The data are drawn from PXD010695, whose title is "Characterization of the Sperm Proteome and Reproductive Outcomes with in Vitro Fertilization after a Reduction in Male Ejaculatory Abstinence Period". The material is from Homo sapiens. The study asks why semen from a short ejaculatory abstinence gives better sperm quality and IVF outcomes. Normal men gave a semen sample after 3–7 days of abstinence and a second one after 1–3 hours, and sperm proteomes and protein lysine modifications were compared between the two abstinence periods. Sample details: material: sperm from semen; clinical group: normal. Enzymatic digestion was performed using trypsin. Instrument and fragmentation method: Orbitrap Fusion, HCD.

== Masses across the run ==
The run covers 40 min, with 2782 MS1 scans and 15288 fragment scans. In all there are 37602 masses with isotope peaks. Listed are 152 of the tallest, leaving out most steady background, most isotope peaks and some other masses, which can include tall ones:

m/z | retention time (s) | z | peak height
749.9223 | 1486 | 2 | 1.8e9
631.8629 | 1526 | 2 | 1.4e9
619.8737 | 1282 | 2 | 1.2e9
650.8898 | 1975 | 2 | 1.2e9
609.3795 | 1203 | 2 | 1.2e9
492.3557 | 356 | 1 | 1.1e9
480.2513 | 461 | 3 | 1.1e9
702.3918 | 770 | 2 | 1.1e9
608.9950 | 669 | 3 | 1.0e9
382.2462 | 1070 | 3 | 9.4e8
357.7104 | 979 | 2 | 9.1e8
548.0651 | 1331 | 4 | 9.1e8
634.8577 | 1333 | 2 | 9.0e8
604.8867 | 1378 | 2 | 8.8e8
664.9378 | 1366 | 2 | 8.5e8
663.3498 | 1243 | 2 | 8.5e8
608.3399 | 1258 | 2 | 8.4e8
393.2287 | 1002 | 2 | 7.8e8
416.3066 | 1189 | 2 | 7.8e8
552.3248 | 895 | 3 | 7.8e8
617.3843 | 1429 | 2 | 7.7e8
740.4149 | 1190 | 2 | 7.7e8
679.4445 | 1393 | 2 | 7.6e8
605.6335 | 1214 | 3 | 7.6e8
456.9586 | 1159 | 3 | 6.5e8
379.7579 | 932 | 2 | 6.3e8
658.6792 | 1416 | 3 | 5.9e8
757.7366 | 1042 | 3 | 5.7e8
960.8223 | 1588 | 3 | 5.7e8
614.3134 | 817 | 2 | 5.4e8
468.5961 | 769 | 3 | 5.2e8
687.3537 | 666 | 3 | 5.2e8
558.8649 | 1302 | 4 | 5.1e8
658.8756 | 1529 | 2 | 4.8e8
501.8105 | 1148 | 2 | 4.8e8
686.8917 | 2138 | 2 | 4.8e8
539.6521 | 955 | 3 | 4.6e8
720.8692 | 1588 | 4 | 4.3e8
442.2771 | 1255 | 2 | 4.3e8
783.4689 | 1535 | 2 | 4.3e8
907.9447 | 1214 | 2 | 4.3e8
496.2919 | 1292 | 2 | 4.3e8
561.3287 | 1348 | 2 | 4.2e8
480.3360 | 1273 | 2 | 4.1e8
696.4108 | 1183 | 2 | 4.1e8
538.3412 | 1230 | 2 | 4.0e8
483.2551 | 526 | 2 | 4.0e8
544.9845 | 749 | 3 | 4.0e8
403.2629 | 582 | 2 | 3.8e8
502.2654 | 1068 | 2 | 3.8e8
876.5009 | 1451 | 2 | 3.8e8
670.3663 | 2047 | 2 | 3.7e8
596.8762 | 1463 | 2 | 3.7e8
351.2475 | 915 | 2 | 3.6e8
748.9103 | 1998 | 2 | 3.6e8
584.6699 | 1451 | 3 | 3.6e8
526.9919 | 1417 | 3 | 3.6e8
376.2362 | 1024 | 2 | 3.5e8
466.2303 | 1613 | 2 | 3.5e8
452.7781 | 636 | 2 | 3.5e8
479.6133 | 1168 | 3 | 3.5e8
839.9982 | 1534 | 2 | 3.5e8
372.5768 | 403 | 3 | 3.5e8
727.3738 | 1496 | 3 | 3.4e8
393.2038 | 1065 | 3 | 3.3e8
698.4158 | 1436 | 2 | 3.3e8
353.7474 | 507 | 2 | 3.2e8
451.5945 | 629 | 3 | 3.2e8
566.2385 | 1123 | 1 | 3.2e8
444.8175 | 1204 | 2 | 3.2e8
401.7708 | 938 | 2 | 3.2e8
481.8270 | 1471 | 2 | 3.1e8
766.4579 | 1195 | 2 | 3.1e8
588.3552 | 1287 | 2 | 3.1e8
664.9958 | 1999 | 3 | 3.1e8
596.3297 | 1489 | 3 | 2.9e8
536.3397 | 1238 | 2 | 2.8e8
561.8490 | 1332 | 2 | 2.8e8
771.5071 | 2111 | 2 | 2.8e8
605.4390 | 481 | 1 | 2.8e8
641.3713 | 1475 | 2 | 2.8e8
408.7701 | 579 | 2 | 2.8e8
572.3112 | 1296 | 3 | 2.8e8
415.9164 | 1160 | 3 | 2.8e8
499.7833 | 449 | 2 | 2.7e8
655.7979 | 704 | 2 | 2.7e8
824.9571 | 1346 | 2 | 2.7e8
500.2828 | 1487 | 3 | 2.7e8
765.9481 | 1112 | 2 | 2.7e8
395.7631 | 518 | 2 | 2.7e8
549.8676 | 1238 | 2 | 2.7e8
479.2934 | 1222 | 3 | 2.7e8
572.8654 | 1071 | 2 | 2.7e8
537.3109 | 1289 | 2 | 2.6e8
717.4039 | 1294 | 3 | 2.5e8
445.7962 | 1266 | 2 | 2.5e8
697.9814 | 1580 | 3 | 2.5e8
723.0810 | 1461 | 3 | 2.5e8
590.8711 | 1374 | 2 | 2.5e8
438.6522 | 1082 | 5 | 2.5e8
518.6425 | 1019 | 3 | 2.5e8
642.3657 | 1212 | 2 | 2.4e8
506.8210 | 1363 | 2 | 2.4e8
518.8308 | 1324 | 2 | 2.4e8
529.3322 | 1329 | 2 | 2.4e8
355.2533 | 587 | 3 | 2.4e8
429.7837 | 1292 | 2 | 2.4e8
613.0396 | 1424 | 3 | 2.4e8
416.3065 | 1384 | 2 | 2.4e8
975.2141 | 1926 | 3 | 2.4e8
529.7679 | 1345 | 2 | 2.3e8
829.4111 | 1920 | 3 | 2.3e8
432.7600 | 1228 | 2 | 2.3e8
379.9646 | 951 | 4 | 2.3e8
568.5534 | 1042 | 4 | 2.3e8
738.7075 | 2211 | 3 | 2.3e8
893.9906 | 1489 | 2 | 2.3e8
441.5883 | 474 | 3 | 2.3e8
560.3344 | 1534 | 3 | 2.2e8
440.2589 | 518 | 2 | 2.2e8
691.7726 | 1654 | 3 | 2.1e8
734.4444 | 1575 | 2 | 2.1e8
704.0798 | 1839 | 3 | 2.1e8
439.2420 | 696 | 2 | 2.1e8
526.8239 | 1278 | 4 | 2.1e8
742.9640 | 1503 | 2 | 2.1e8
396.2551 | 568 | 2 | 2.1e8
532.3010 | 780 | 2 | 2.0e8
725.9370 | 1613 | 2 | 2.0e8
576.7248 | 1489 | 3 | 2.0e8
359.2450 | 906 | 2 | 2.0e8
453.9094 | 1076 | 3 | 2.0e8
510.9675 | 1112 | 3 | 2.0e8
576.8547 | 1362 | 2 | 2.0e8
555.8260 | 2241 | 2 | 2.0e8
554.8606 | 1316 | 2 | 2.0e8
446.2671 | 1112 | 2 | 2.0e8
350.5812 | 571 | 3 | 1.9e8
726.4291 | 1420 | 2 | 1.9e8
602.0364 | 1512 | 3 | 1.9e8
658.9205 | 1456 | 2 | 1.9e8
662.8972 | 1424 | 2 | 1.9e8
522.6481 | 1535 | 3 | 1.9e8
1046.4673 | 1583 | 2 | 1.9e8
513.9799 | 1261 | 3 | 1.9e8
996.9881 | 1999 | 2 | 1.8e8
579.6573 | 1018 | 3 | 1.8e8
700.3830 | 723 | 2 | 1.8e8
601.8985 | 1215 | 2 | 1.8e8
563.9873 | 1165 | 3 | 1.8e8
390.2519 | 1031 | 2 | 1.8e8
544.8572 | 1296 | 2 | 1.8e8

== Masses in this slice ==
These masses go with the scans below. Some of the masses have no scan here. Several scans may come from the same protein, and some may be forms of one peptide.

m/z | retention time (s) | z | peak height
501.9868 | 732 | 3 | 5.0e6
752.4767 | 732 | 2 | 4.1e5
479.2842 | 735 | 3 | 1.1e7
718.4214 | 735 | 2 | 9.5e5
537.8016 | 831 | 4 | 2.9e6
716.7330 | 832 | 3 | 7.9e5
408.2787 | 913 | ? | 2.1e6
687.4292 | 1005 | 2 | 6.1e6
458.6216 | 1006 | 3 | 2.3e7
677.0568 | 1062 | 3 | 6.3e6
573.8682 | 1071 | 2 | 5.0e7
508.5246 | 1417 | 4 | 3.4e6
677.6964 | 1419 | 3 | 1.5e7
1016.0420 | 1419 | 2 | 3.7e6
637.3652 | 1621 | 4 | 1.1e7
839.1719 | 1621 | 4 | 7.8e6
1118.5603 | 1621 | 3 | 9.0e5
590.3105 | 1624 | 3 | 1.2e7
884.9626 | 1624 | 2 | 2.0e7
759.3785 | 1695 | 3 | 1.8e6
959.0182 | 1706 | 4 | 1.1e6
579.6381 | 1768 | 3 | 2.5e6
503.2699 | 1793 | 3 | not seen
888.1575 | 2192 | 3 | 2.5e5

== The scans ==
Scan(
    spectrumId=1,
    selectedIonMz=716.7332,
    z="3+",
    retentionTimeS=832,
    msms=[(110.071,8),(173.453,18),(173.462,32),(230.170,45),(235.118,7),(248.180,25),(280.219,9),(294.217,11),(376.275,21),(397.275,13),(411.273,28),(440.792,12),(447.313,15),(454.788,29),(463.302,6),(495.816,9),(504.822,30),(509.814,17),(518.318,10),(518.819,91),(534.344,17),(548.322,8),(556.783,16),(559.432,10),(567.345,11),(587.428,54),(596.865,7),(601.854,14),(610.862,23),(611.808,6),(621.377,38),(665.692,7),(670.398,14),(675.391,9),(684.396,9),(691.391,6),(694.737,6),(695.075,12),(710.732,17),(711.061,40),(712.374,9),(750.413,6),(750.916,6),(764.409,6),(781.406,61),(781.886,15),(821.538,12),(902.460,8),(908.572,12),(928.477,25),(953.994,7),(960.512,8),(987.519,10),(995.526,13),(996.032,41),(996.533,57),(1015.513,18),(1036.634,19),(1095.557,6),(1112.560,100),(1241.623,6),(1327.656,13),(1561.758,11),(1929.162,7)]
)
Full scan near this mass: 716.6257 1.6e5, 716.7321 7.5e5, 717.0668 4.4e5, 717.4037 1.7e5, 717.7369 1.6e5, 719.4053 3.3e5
Peptide call: (tmt)-K(tmt)PHSQPSFC(cam)SSAK(tmt) (confidence 0.99)
Matched peaks:
376.275  y1
447.313  y2
534.344  y3
621.377  y4
781.406  y5
928.477  y6
1015.513  y7
1112.560  y8
556.783  y8^2+
1327.656  y10
1561.758  y12
587.428  b1
294.217  b1^2+
821.538  b3
411.273  b3^2+
908.572  b4
454.788  b4^2+
1036.634  b5
518.819  b5^2+
567.345  b6^2+
610.862  b7^2+
684.396  b8^2+
764.409  b9^2+
611.808  y9-H2O^2+
509.814  b5-H2O^2+
601.854  b7-H2O^2+
675.391  b8-H2O^2+
559.432  a1
710.732  parent-H2O^3+
711.061  parent-NH3^3+
235.118  internal-PH
110.071  immonium H
230.170  intact tag

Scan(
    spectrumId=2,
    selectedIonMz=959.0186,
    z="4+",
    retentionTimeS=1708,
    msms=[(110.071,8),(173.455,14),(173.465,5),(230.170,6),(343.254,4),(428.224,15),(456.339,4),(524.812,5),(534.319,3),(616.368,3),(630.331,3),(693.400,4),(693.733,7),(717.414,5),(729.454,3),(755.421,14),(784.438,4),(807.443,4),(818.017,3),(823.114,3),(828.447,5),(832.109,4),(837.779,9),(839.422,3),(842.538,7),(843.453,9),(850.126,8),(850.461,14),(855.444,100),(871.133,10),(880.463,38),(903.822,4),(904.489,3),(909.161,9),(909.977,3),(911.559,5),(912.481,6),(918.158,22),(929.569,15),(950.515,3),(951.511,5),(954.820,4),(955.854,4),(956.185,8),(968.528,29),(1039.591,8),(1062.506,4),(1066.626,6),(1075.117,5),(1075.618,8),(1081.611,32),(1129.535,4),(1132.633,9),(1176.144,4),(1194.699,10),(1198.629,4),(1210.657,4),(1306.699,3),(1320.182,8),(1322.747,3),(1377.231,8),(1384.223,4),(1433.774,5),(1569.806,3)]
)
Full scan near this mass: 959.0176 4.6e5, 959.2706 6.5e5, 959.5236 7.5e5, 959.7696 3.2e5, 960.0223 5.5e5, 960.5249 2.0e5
Peptide call: (tmt)-IIC(cam)ILSHPIK(tmt)NTNDAN(deam)SC(cam)QIIIPQNQVNR (confidence 0.85)
Matched peaks:
630.331  y5
855.444  y7
428.224  y7^2+
968.528  y8
1081.611  y9
1194.699  y10
1322.747  y11
1569.806  y13
1384.223  y22^2+
343.254  b1
456.339  b2
616.368  b3
729.454  b4
842.538  b5
929.569  b6
1066.626  b7
1039.591  b14^2+
693.400  b14^3+
1075.117  b15^2+
1132.633  b16^2+
755.421  b16^3+
1176.144  b17^2+
784.438  b17^3+
837.779  b18^3+
1320.182  b19^2+
880.463  b19^3+
918.158  b20^3+
955.854  b21^3+
951.511  y8-NH3
911.559  b6-H2O
524.812  b7-H2O^2+
110.071  immonium H
230.170  intact tag
693.733  b14^3+ iso1
956.185  b21^3+ iso1
1075.618  b15^2+ iso1

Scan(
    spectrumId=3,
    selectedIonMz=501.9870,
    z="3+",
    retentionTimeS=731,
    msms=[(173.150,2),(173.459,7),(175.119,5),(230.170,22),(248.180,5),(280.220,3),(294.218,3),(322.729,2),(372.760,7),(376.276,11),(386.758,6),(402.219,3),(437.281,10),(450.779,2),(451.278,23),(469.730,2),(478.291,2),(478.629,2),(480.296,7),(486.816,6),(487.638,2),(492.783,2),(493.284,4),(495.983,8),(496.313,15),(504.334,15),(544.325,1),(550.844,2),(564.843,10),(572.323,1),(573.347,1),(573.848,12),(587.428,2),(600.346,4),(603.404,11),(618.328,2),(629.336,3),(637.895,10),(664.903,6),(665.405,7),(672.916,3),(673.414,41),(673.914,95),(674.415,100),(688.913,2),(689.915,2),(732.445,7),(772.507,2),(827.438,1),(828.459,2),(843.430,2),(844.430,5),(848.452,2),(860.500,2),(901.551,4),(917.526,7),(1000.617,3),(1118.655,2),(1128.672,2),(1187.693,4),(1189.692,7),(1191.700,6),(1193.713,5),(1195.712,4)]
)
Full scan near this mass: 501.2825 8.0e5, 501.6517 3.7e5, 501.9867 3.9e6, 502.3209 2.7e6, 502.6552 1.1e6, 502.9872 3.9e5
Peptide call: (tmt)-K(tmt)GQEVQK(tmt) (confidence 0.99)
Matched peaks:
376.276  y1
504.334  y2
603.404  y3
732.445  y4
860.500  y5
917.526  y6
587.428  b1
294.218  b1^2+
322.729  b2^2+
772.507  b3
386.758  b3^2+
901.551  b4
451.278  b4^2+
1000.617  b5
1128.672  b6
564.843  b6^2+
495.983  parent-H2O^3+
496.313  parent-NH3^3+
230.170  intact tag

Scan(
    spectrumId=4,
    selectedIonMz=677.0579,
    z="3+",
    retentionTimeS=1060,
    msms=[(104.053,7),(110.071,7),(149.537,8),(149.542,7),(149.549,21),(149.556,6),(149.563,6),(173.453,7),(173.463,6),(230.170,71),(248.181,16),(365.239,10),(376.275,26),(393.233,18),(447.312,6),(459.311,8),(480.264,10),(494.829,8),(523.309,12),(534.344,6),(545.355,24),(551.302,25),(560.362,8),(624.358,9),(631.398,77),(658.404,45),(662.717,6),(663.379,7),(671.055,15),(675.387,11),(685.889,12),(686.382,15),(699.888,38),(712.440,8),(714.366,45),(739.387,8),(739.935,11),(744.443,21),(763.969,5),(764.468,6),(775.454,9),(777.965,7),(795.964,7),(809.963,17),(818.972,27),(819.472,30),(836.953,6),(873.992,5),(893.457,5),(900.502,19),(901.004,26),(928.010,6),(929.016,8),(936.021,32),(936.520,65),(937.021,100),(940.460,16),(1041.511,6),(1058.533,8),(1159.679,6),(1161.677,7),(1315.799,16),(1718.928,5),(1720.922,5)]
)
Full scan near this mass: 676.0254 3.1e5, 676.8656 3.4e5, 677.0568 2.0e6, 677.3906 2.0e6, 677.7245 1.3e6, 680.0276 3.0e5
Peptide call: (tmt)-YSAYPETK(tmt)PSAK(tmt) (confidence 0.99)
Matched peaks:
376.275  y1
447.312  y2
534.344  y3
631.398  y4
494.829  y5^2+
545.355  y6^2+
1315.799  y8
658.404  y8^2+
739.935  y9^2+
775.454  y10^2+
818.972  y11^2+
393.233  b1
480.264  b2
551.302  b3
714.366  b4
940.460  b6
1041.511  b7
699.888  b8^2+
809.963  y11-H2O^2+
365.239  a1
523.309  a3
671.055  parent-H2O^3+
459.311  internal-TK(tmt)
230.170  intact tag
819.472  y11^2+ iso1

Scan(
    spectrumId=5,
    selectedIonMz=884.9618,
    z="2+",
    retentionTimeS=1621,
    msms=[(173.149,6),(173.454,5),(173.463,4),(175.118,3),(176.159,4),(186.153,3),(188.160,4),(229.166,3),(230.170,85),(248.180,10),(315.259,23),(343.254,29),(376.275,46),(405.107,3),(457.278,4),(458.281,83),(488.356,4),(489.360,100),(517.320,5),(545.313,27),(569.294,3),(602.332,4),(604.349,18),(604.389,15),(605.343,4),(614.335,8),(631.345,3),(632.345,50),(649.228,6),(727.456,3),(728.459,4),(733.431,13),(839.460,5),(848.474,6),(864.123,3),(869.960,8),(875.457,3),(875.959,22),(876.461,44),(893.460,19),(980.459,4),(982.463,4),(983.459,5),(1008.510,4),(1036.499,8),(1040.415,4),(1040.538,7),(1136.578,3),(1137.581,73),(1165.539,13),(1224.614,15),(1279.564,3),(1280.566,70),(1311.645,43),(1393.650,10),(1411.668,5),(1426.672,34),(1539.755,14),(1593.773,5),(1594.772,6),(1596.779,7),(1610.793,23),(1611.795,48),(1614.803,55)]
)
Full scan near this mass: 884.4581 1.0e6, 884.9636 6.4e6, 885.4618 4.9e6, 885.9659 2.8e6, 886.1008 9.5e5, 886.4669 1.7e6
Peptide call: (tmt)-IDSSPFC(cam)EDLK(tmt) (confidence 0.99)
Matched peaks:
376.275  y1
489.360  y2
604.389  y3
733.431  y4
893.460  y5
1137.581  y7
569.294  y7^2+
1224.614  y8
1311.645  y9
1426.672  y10
343.254  b1
458.281  b2
545.313  b3
632.345  b4
876.461  b6
1036.499  b7
1165.539  b8
1280.566  b9
1393.650  b10
875.457  y5-H2O
614.335  b4-H2O
315.259  a1
517.320  a3
604.349  a4
848.474  a6
875.959  parent-H2O^2+
405.107  internal-C(cam)ED
649.228  internal-PFC(cam)ED
230.170  intact tag

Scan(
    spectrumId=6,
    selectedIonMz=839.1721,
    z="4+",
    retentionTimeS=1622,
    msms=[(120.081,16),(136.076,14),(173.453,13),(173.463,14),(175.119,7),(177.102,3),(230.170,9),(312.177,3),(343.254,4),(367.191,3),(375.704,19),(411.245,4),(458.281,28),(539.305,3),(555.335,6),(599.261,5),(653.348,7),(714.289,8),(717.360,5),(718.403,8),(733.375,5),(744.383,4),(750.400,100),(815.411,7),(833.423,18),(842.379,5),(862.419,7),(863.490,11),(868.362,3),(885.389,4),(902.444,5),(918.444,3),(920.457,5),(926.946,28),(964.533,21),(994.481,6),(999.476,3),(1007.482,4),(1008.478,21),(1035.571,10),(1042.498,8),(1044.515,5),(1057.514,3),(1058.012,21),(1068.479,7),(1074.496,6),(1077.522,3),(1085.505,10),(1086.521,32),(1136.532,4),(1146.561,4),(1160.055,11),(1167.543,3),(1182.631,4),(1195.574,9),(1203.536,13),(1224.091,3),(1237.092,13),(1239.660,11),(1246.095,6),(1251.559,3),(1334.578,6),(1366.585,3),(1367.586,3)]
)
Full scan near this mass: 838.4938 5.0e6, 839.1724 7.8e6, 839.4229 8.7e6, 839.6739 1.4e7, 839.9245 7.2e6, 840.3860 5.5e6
Peptide call: (tmt)-LDPYDSSEDDK(tmt)EYVGFATLPNQVHR (confidence 0.99)
Matched peaks:
175.119  y1
312.177  y2
411.245  y3
539.305  y4
653.348  y5
750.400  y6
375.704  y6^2+
863.490  y7
964.533  y8
1035.571  y9
1182.631  y10
1239.660  y11
343.254  b1
458.281  b2
555.335  b3
718.403  b4
833.423  b5
920.457  b6
1007.482  b7
1136.532  b8
1251.559  b9
1366.585  b10
862.419  b11^2+
926.946  b12^2+
1008.478  b13^2+
1058.012  b14^2+
1086.521  b15^2+
1160.055  b16^2+
1195.574  b17^2+
1246.095  b18^2+
733.375  y6-NH3
367.191  y6-NH3^2+
815.411  b5-H2O
902.444  b6-H2O
999.476  b13-H2O^2+
1077.522  b15-H2O^2+
1237.092  b18-H2O^2+
717.360  internal-EDDK(tmt)
120.081  immonium F
136.076  immonium Y
230.170  intact tag
1367.586  b10 iso1

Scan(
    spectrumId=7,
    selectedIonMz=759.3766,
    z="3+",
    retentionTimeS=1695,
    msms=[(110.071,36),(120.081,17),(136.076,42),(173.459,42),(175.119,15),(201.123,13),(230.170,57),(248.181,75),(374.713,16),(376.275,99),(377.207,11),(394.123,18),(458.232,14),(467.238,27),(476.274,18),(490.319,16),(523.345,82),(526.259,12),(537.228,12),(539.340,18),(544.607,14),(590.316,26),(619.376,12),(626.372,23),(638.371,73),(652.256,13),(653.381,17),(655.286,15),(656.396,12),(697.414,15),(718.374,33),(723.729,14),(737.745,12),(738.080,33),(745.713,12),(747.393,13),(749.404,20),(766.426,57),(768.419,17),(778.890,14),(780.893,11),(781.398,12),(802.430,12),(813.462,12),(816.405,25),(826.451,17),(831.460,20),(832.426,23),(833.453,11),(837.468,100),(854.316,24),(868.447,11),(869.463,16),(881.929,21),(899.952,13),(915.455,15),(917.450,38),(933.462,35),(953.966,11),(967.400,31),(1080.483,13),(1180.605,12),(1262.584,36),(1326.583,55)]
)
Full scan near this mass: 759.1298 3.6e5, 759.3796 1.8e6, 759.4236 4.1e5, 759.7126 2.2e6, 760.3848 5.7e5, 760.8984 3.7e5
Peptide call: (tmt)-M(ox)VNQNTYDDIAQDFK(tmt) (confidence 0.99)
Matched peaks:
376.275  y1
523.345  y2
638.371  y3
766.426  y4
837.468  y5
1180.605  y8
377.207  b1
476.274  b2
590.316  b3
718.374  b4
832.426  b5
933.462  b6
1326.583  b9
749.404  y4-NH3
374.713  y4-H2O^2+
768.419  b5-CH4SO
869.463  b6-CH4SO
915.455  b6-H2O
1262.584  b9-CH4SO
394.123  internal-YDD
120.081  immonium F
136.076  immonium Y
230.170  intact tag

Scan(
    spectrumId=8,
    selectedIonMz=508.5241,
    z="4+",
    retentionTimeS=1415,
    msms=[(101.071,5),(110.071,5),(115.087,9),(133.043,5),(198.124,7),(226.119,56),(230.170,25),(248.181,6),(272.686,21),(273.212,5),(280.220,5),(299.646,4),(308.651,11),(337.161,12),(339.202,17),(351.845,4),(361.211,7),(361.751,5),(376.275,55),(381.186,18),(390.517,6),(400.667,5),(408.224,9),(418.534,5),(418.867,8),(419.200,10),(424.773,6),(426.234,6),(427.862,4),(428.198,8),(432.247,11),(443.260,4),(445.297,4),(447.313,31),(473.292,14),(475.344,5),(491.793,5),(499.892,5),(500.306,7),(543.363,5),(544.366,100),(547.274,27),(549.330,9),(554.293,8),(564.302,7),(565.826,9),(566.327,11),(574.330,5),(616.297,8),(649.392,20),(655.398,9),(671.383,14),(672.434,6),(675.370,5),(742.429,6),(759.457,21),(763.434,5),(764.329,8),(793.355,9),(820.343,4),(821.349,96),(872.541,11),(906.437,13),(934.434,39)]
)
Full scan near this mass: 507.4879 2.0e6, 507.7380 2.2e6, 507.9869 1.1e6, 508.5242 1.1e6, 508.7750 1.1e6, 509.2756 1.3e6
Peptide call: (tmt)-MADC(cam)GGLPQISQPAK(tmt) (confidence 0.99)
Matched peaks:
376.275  y1
447.313  y2
544.366  y3
272.686  y3^2+
759.457  y5
872.541  y6
549.330  y8^2+
361.211  b1
432.247  b2
547.274  b3
764.329  b5
821.349  b6
934.434  b7
655.398  y4-NH3
742.429  y5-NH3
491.793  y7-H2O^2+
793.355  a6
906.437  a7
198.124  internal-PQ-CO
226.119  internal-PQ
339.202  internal-LPQ
426.234  internal-PQIS
554.293  internal-PQISQ
101.071  immonium Q
133.043  immonium C(cam)
230.170  intact tag

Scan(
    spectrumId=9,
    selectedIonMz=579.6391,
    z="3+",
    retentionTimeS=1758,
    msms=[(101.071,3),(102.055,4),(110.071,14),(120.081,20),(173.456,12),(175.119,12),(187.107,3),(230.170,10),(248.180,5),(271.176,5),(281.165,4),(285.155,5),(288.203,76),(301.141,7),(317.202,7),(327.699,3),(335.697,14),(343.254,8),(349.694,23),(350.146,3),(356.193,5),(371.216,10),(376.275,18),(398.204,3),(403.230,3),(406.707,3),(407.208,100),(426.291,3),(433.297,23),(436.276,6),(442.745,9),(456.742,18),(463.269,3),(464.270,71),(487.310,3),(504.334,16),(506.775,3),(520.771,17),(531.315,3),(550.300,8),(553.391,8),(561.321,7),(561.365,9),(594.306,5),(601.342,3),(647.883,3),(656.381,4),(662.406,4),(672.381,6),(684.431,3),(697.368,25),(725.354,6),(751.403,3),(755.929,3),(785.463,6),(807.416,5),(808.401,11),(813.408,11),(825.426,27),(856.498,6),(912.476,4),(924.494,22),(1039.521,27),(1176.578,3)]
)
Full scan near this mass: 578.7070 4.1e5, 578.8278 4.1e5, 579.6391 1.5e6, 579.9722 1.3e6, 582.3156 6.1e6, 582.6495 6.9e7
Peptide call: (tmt)-SFPHDVQFFDLR (confidence 0.99)
Matched peaks:
175.119  y1
288.203  y2
403.230  y3
550.300  y4
697.368  y5
825.426  y6
924.494  y7
1039.521  y8
1176.578  y9
317.202  b1
464.270  b2
561.321  b3
349.694  b4^2+
813.408  b5
407.208  b5^2+
912.476  b6
456.742  b6^2+
520.771  b7^2+
594.306  b8^2+
725.354  b10^2+
271.176  y2-NH3
807.416  y6-H2O
808.401  y6-NH3
398.204  b5-H2O^2+
436.276  a2
350.146  internal-PHD
101.071  immonium Q
110.071  immonium H
120.081  immonium F
230.170  intact tag

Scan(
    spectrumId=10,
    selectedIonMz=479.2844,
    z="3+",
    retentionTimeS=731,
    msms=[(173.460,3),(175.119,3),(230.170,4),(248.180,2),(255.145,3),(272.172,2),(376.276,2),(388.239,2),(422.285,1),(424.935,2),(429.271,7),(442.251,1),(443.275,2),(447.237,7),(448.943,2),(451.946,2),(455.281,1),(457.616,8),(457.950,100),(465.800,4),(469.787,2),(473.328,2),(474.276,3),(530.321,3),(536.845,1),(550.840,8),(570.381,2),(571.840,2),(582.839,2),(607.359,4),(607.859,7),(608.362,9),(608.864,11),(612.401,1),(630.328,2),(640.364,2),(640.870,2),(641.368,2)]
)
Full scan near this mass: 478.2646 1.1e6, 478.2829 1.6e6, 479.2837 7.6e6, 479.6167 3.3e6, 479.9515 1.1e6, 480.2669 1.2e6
Peptide call: (tmt)-M(ox)ESTIK(tmt)PR (confidence 0.90)
Matched peaks:
175.119  y1
272.172  y2
422.285  y5^2+
465.800  y6^2+
530.321  y7^2+
582.839  b6^2+
255.145  y2-NH3
612.401  y3-NH3
442.251  b2-CH4SO
630.328  b4-CH4SO
457.950  parent-CH4SO^3+
230.170  intact tag

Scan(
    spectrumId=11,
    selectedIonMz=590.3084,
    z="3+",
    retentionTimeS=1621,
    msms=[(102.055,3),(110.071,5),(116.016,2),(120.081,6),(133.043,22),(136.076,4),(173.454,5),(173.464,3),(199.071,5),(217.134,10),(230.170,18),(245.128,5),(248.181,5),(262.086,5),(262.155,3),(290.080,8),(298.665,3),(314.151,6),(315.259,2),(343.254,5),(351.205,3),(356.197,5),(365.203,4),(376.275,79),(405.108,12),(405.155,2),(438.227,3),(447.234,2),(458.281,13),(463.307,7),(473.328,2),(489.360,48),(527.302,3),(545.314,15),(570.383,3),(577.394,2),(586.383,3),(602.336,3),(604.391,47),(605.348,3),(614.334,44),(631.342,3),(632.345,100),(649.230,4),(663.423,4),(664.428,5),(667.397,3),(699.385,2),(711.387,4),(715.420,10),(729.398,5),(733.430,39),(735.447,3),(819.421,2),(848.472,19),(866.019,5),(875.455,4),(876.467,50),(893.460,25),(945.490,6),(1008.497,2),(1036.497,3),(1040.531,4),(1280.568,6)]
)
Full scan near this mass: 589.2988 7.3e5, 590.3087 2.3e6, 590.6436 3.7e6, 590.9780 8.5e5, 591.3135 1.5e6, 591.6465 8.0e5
Same neutral mass as scan 5, in a different charge state and at about the same time. Shared peaks include scan 5's b6, b7, b9, y1, y2, y3, y4 and y5.
Peptide call: (tmt)-IDSSPFC(cam)EDLK(tmt) (confidence 0.99)
Matched peaks:
376.275  y1
489.360  y2
604.391  y3
733.430  y4
893.460  y5
447.234  y5^2+
1040.531  y6
343.254  b1
458.281  b2
545.314  b3
632.345  b4
729.398  b5
876.467  b6
1036.497  b7
1280.568  b9
715.420  y4-H2O
875.455  y5-H2O
438.227  y5-H2O^2+
527.302  b3-H2O
614.334  b4-H2O
711.387  b5-H2O
315.259  a1
848.472  a6
1008.497  a7
217.134  internal-PF-CO
245.128  internal-PF
262.086  internal-C(cam)E-CO
290.080  internal-C(cam)E
405.108  internal-C(cam)ED
649.230  internal-PFC(cam)ED
102.055  immonium E
120.081  immonium F
133.043  immonium C(cam)
230.170  intact tag

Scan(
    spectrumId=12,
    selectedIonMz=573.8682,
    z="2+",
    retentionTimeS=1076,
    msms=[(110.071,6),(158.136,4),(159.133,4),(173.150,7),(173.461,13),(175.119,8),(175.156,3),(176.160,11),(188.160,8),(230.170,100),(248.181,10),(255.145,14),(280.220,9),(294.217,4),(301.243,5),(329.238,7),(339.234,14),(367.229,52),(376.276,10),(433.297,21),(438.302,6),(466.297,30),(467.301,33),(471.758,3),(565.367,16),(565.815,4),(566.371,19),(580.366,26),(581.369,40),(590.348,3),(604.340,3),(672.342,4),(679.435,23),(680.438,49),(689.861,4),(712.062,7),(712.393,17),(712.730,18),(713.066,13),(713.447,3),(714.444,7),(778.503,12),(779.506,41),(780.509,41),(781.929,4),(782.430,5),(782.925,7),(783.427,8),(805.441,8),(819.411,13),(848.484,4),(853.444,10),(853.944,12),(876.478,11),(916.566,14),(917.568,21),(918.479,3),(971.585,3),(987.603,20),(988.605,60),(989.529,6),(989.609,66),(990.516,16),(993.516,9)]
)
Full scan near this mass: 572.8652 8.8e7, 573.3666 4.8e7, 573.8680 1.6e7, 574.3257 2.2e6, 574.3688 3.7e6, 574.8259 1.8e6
Peptide call: no reliable match

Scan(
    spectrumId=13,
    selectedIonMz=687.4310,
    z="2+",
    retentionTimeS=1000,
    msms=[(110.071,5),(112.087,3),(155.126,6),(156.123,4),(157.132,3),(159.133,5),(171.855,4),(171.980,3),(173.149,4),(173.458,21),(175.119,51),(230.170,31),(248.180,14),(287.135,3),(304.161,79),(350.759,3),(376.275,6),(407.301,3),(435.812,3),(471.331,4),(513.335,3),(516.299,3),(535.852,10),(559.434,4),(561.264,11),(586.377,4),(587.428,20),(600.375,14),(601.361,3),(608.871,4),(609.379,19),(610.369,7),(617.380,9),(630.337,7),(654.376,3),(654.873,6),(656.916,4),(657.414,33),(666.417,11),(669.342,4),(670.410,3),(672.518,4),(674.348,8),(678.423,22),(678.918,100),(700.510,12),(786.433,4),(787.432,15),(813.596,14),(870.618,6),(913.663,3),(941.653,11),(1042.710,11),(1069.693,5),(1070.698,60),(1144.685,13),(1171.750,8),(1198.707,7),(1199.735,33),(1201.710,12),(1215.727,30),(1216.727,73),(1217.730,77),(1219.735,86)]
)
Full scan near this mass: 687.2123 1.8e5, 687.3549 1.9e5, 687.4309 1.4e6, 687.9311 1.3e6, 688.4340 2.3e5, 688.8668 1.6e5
Peptide call: (tmt)-K(tmt)LLGAEER (confidence 0.99)
Matched peaks:
175.119  y1
304.161  y2
561.264  y5
674.348  y6
787.432  y7
587.428  b1
700.510  b2
813.596  b3
870.618  b4
435.812  b4^2+
941.653  b5
471.331  b5^2+
1070.698  b6
535.852  b6^2+
1199.735  b7
600.375  b7^2+
287.135  y2-NH3
559.434  a1
672.518  a2
913.663  a5
1171.750  a7
678.423  parent-H2O^2+
678.918  parent-NH3^2+
112.087  immonium R-NH3
230.170  intact tag

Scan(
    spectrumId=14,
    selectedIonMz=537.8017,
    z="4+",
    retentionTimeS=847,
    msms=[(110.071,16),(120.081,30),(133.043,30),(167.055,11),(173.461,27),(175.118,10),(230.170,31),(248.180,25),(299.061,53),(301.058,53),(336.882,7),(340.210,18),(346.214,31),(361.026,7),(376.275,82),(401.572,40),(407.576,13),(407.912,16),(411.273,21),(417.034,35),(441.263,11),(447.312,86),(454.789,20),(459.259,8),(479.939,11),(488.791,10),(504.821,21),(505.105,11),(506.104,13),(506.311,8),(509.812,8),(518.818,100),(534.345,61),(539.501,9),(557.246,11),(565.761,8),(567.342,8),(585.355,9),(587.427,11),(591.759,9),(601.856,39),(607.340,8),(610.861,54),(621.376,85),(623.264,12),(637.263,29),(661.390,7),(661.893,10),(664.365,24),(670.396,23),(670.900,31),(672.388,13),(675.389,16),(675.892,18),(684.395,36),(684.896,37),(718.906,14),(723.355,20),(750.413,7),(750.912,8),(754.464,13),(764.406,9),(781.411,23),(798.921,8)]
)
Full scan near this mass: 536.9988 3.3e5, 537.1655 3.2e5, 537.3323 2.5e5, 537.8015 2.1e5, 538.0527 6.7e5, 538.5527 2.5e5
The same neutral mass as scan 1, at another charge and at about the same time. Shared peaks include that scan's b7^2+, b8^2+, b9^2+, y1, y2, y3, y4 and y5.
Peptide call: (tmt)-K(tmt)PHSQPSFC(cam)SSAK(tmt) (confidence 0.99)
Matched peaks:
376.275  y1
447.312  y2
534.345  y3
621.376  y4
781.411  y5
587.427  b1
411.273  b3^2+
454.789  b4^2+
518.818  b5^2+
346.214  b5^3+
567.342  b6^2+
610.861  b7^2+
407.576  b7^3+
684.395  b8^2+
764.406  b9^2+
509.812  b5-H2O^2+
601.856  b7-H2O^2+
675.389  b8-H2O^2+
798.921  b10-H2O^2+
110.071  immonium H
120.081  immonium F
133.043  immonium C(cam)
230.170  intact tag
407.912  b7^3+ iso1
675.892  b8-H2O^2+ iso1
684.896  b8^2+ iso1

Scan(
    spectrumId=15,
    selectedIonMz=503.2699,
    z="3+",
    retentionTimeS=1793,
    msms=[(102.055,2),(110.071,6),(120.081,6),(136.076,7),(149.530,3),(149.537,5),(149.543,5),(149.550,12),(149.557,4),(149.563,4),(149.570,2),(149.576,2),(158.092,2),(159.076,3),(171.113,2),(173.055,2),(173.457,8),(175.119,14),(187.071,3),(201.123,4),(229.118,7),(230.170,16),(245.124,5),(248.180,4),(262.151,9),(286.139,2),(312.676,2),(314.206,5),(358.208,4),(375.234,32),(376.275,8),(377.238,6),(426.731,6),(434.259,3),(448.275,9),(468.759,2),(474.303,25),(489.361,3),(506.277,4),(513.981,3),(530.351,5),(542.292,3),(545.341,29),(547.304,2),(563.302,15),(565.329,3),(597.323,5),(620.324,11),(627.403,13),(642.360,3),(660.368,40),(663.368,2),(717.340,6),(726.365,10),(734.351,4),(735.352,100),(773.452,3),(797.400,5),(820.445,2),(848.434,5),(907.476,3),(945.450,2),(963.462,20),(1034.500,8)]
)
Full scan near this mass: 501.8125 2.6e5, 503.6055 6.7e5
Peptide call: (tmt)-FADGDLDAVLSR (confidence 0.99)
Matched peaks:
175.119  y1
262.151  y2
375.234  y3
474.303  y4
545.341  y5
660.368  y6
773.452  y7
377.238  b1
448.275  b2
563.302  b3
620.324  b4
735.352  b5
848.434  b6
963.462  b7
1034.500  b8
158.092  y1-NH3
245.124  y2-NH3
358.208  y3-NH3
642.360  y6-H2O
717.340  b5-H2O
945.450  b7-H2O
820.445  a6
159.076  internal-AD-CO
171.113  internal-AV
173.055  internal-DG
187.071  internal-AD
201.123  internal-LS
229.118  internal-DL
286.139  internal-GDL
120.081  immonium F
230.170  intact tag

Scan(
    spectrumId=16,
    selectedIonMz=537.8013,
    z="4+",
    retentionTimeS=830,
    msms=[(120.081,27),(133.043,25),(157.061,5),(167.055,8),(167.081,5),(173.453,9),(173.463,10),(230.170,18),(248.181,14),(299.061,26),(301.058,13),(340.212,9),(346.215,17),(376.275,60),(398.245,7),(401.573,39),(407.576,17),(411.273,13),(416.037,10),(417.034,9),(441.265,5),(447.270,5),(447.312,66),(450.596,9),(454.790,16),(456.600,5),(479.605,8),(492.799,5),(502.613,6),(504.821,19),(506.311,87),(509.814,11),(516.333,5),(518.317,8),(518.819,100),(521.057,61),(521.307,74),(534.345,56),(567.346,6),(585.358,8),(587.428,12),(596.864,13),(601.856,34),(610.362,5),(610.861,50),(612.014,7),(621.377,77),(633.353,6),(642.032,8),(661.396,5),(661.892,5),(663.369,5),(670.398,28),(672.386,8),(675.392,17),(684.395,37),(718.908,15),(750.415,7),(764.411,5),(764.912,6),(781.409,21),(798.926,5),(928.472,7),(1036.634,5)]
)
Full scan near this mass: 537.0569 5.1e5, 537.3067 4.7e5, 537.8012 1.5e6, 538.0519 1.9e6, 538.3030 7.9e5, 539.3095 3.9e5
The same precursor as scan 14 and at about the same time. Recurring here: scan 14's b7^3+, b8^2+, b9^2+, y1, y2, y3, y4 and y5.
Peptide call: (tmt)-K(tmt)PHSQPSFC(cam)SSAK(tmt) (confidence 0.99)
Matched peaks:
376.275  y1
447.312  y2
534.345  y3
621.377  y4
781.409  y5
928.472  y6
587.428  b1
411.273  b3^2+
454.790  b4^2+
1036.634  b5
518.819  b5^2+
346.215  b5^3+
567.346  b6^2+
610.861  b7^2+
407.576  b7^3+
684.395  b8^2+
456.600  b8^3+
764.411  b9^2+
516.333  y3-H2O
509.814  b5-H2O^2+
601.856  b7-H2O^2+
675.392  b8-H2O^2+
798.926  b10-H2O^2+
120.081  immonium F
133.043  immonium C(cam)
230.170  intact tag
764.912  b9^2+ iso1

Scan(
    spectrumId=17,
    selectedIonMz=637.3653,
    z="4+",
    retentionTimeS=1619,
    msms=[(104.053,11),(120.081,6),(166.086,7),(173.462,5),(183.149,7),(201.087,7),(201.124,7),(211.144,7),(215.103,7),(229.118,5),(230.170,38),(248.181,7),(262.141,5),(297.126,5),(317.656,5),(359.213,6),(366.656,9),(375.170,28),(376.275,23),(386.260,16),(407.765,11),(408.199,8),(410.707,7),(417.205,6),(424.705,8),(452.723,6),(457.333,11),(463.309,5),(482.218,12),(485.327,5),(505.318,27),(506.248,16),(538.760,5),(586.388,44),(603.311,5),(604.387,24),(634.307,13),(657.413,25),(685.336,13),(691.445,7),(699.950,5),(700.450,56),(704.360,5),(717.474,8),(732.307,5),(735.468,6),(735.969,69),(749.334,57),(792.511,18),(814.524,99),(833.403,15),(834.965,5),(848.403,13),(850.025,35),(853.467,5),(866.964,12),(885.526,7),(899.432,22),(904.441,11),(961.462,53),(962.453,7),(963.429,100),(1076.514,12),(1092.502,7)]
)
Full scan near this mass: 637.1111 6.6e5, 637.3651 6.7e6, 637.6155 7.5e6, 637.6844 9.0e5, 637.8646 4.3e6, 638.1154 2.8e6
Peptide call: (tmt)-EM(ox)QDVDLAEVK(tmt)PLVEK(tmt) (confidence 0.99)
Matched peaks:
376.275  y1
505.318  y2
604.387  y3
717.474  y4
814.524  y5
407.765  y5^2+
700.450  y8^2+
735.969  y9^2+
792.511  y10^2+
850.025  y11^2+
359.213  b1
506.248  b2
634.307  b3
749.334  b4
848.403  b5
963.429  b6
1076.514  b7
866.964  b11^2+
691.445  y8-H2O^2+
685.336  b4-CH4SO
732.307  b4-NH3
899.432  b6-CH4SO
183.149  internal-PL-CO
201.087  internal-AE
201.124  internal-DL-CO
211.144  internal-PL
215.103  internal-DV
229.118  internal-DL
457.333  internal-VK(tmt)
657.413  internal-AEVK(tmt)
104.053  immonium M
230.170  intact tag

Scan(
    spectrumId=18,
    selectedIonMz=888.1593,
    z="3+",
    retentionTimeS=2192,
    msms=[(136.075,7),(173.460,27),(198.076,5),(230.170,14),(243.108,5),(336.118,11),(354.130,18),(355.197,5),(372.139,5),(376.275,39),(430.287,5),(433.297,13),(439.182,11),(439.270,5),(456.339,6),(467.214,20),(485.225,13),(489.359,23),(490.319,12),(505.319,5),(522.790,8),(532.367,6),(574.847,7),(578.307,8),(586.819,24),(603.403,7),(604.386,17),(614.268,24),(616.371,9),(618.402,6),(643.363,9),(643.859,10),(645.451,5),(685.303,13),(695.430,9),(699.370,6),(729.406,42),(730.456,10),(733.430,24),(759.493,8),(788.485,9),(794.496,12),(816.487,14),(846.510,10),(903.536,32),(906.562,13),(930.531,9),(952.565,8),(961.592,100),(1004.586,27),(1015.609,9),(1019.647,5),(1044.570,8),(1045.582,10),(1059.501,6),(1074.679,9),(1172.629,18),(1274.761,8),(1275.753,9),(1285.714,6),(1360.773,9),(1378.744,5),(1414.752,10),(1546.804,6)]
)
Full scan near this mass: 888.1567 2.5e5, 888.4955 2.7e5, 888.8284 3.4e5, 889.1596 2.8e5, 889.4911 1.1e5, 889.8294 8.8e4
Peptide call: (tmt)-ILC(cam)LSNNQIEMITGLEDLK(tmt) (confidence 0.99)
Matched peaks:
376.275  y1
489.359  y2
604.386  y3
733.430  y4
846.510  y5
903.536  y6
1004.586  y7
456.339  b2
616.371  b3
816.487  b5
930.531  b6
1044.570  b7
1172.629  b8
1285.714  b9
1414.752  b10
788.485  a5
230.170  intact tag
1045.582  b7 iso1

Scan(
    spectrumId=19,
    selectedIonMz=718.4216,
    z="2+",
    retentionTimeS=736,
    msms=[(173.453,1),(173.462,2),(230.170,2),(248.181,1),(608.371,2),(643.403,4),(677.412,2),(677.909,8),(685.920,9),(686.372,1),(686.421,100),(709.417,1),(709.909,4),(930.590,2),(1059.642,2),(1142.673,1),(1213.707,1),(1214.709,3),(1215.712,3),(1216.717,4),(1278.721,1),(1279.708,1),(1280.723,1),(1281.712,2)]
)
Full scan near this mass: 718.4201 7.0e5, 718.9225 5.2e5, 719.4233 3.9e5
Peptide call: (tmt)-M(ox)ESTIK(tmt)PR (confidence 0.90)
Matched peaks:
930.590  y6
1059.642  y7
686.421  parent-CH4SO^2+
709.417  parent-H2O^2+
709.909  parent-NH3^2+
230.170  intact tag

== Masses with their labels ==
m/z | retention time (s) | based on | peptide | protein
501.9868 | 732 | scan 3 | (tmt)-K(tmt)GQEVQK(tmt) | DNAI1
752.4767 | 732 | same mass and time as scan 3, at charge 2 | (tmt)-K(tmt)GQEVQK(tmt) | DNAI1
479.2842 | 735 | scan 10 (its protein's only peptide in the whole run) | (tmt)-M(ox)ESTIK(tmt)PR | CHCHD6 (rests on one peptide)
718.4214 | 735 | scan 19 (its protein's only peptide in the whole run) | (tmt)-M(ox)ESTIK(tmt)PR | CHCHD6 (rests on one peptide)
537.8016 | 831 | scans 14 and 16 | (tmt)-K(tmt)PHSQPSFC(cam)SSAK(tmt) | DNAI1
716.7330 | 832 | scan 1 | (tmt)-K(tmt)PHSQPSFC(cam)SSAK(tmt) | DNAI1
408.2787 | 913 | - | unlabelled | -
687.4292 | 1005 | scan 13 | (tmt)-K(tmt)LLGAEER | SEPTIN4 (or a close relative)
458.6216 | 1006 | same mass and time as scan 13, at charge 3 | (tmt)-K(tmt)LLGAEER | SEPTIN4 (or a close relative)
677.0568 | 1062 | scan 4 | (tmt)-YSAYPETK(tmt)PSAK(tmt) | SEPTIN4 (or a close relative)
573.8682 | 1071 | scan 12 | unlabelled | -
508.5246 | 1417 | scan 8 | (tmt)-MADC(cam)GGLPQISQPAK(tmt) | NDRG1
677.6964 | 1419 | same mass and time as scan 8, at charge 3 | (tmt)-MADC(cam)GGLPQISQPAK(tmt) | NDRG1
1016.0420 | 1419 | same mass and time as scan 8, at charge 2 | (tmt)-MADC(cam)GGLPQISQPAK(tmt) | NDRG1
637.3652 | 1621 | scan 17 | (tmt)-EM(ox)QDVDLAEVK(tmt)PLVEK(tmt) | NDRG1
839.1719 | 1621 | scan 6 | (tmt)-LDPYDSSEDDK(tmt)EYVGFATLPNQVHR | SEPTIN4 (or a close relative)
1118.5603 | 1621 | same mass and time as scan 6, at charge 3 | (tmt)-LDPYDSSEDDK(tmt)EYVGFATLPNQVHR | SEPTIN4 (or a close relative)
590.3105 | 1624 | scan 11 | (tmt)-IDSSPFC(cam)EDLK(tmt) | SEPTIN4 (or a close relative)
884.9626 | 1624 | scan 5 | (tmt)-IDSSPFC(cam)EDLK(tmt) | SEPTIN4 (or a close relative)
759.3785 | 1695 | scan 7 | (tmt)-M(ox)VNQNTYDDIAQDFK(tmt) | DNAI1
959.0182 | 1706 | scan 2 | (tmt)-IIC(cam)ILSHPIK(tmt)NTNDAN(deam)SC(cam)QIIIPQNQVNR | GDI1
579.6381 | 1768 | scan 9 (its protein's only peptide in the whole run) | (tmt)-SFPHDVQFFDLR | RIC8A (rests on one peptide)
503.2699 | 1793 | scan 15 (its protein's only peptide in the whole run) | (tmt)-FADGDLDAVLSR | ALDH1L1 (rests on one peptide)
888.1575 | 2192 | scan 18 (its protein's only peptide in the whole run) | (tmt)-ILC(cam)LSNNQIEMITGLEDLK(tmt) | LRGUK (rests on one peptide)

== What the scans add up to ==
- Scans 1, 3, 7, 14 and 16: 3 peptides of Dynein axonemal intermediate chain 1 (DNAI1, Q9UI46). These scans cover residues 289-303, 415-427 and 670-676 of its 699 residues.
- Scans 4, 5, 6, 11 and 13: 4 peptides of Isoform 7 of Septin-4 (SEPTIN4, O43236-7). These scans cover residues 299-310, 464-474, 630-654 and 692-699 of its 996 residues. Each could also come from a close relative.
- Scans 8 and 17: 2 peptides of Protein NDRG1 (NDRG1, Q92597). These scans cover residues 4-19 and 286-300 of its 394 residues.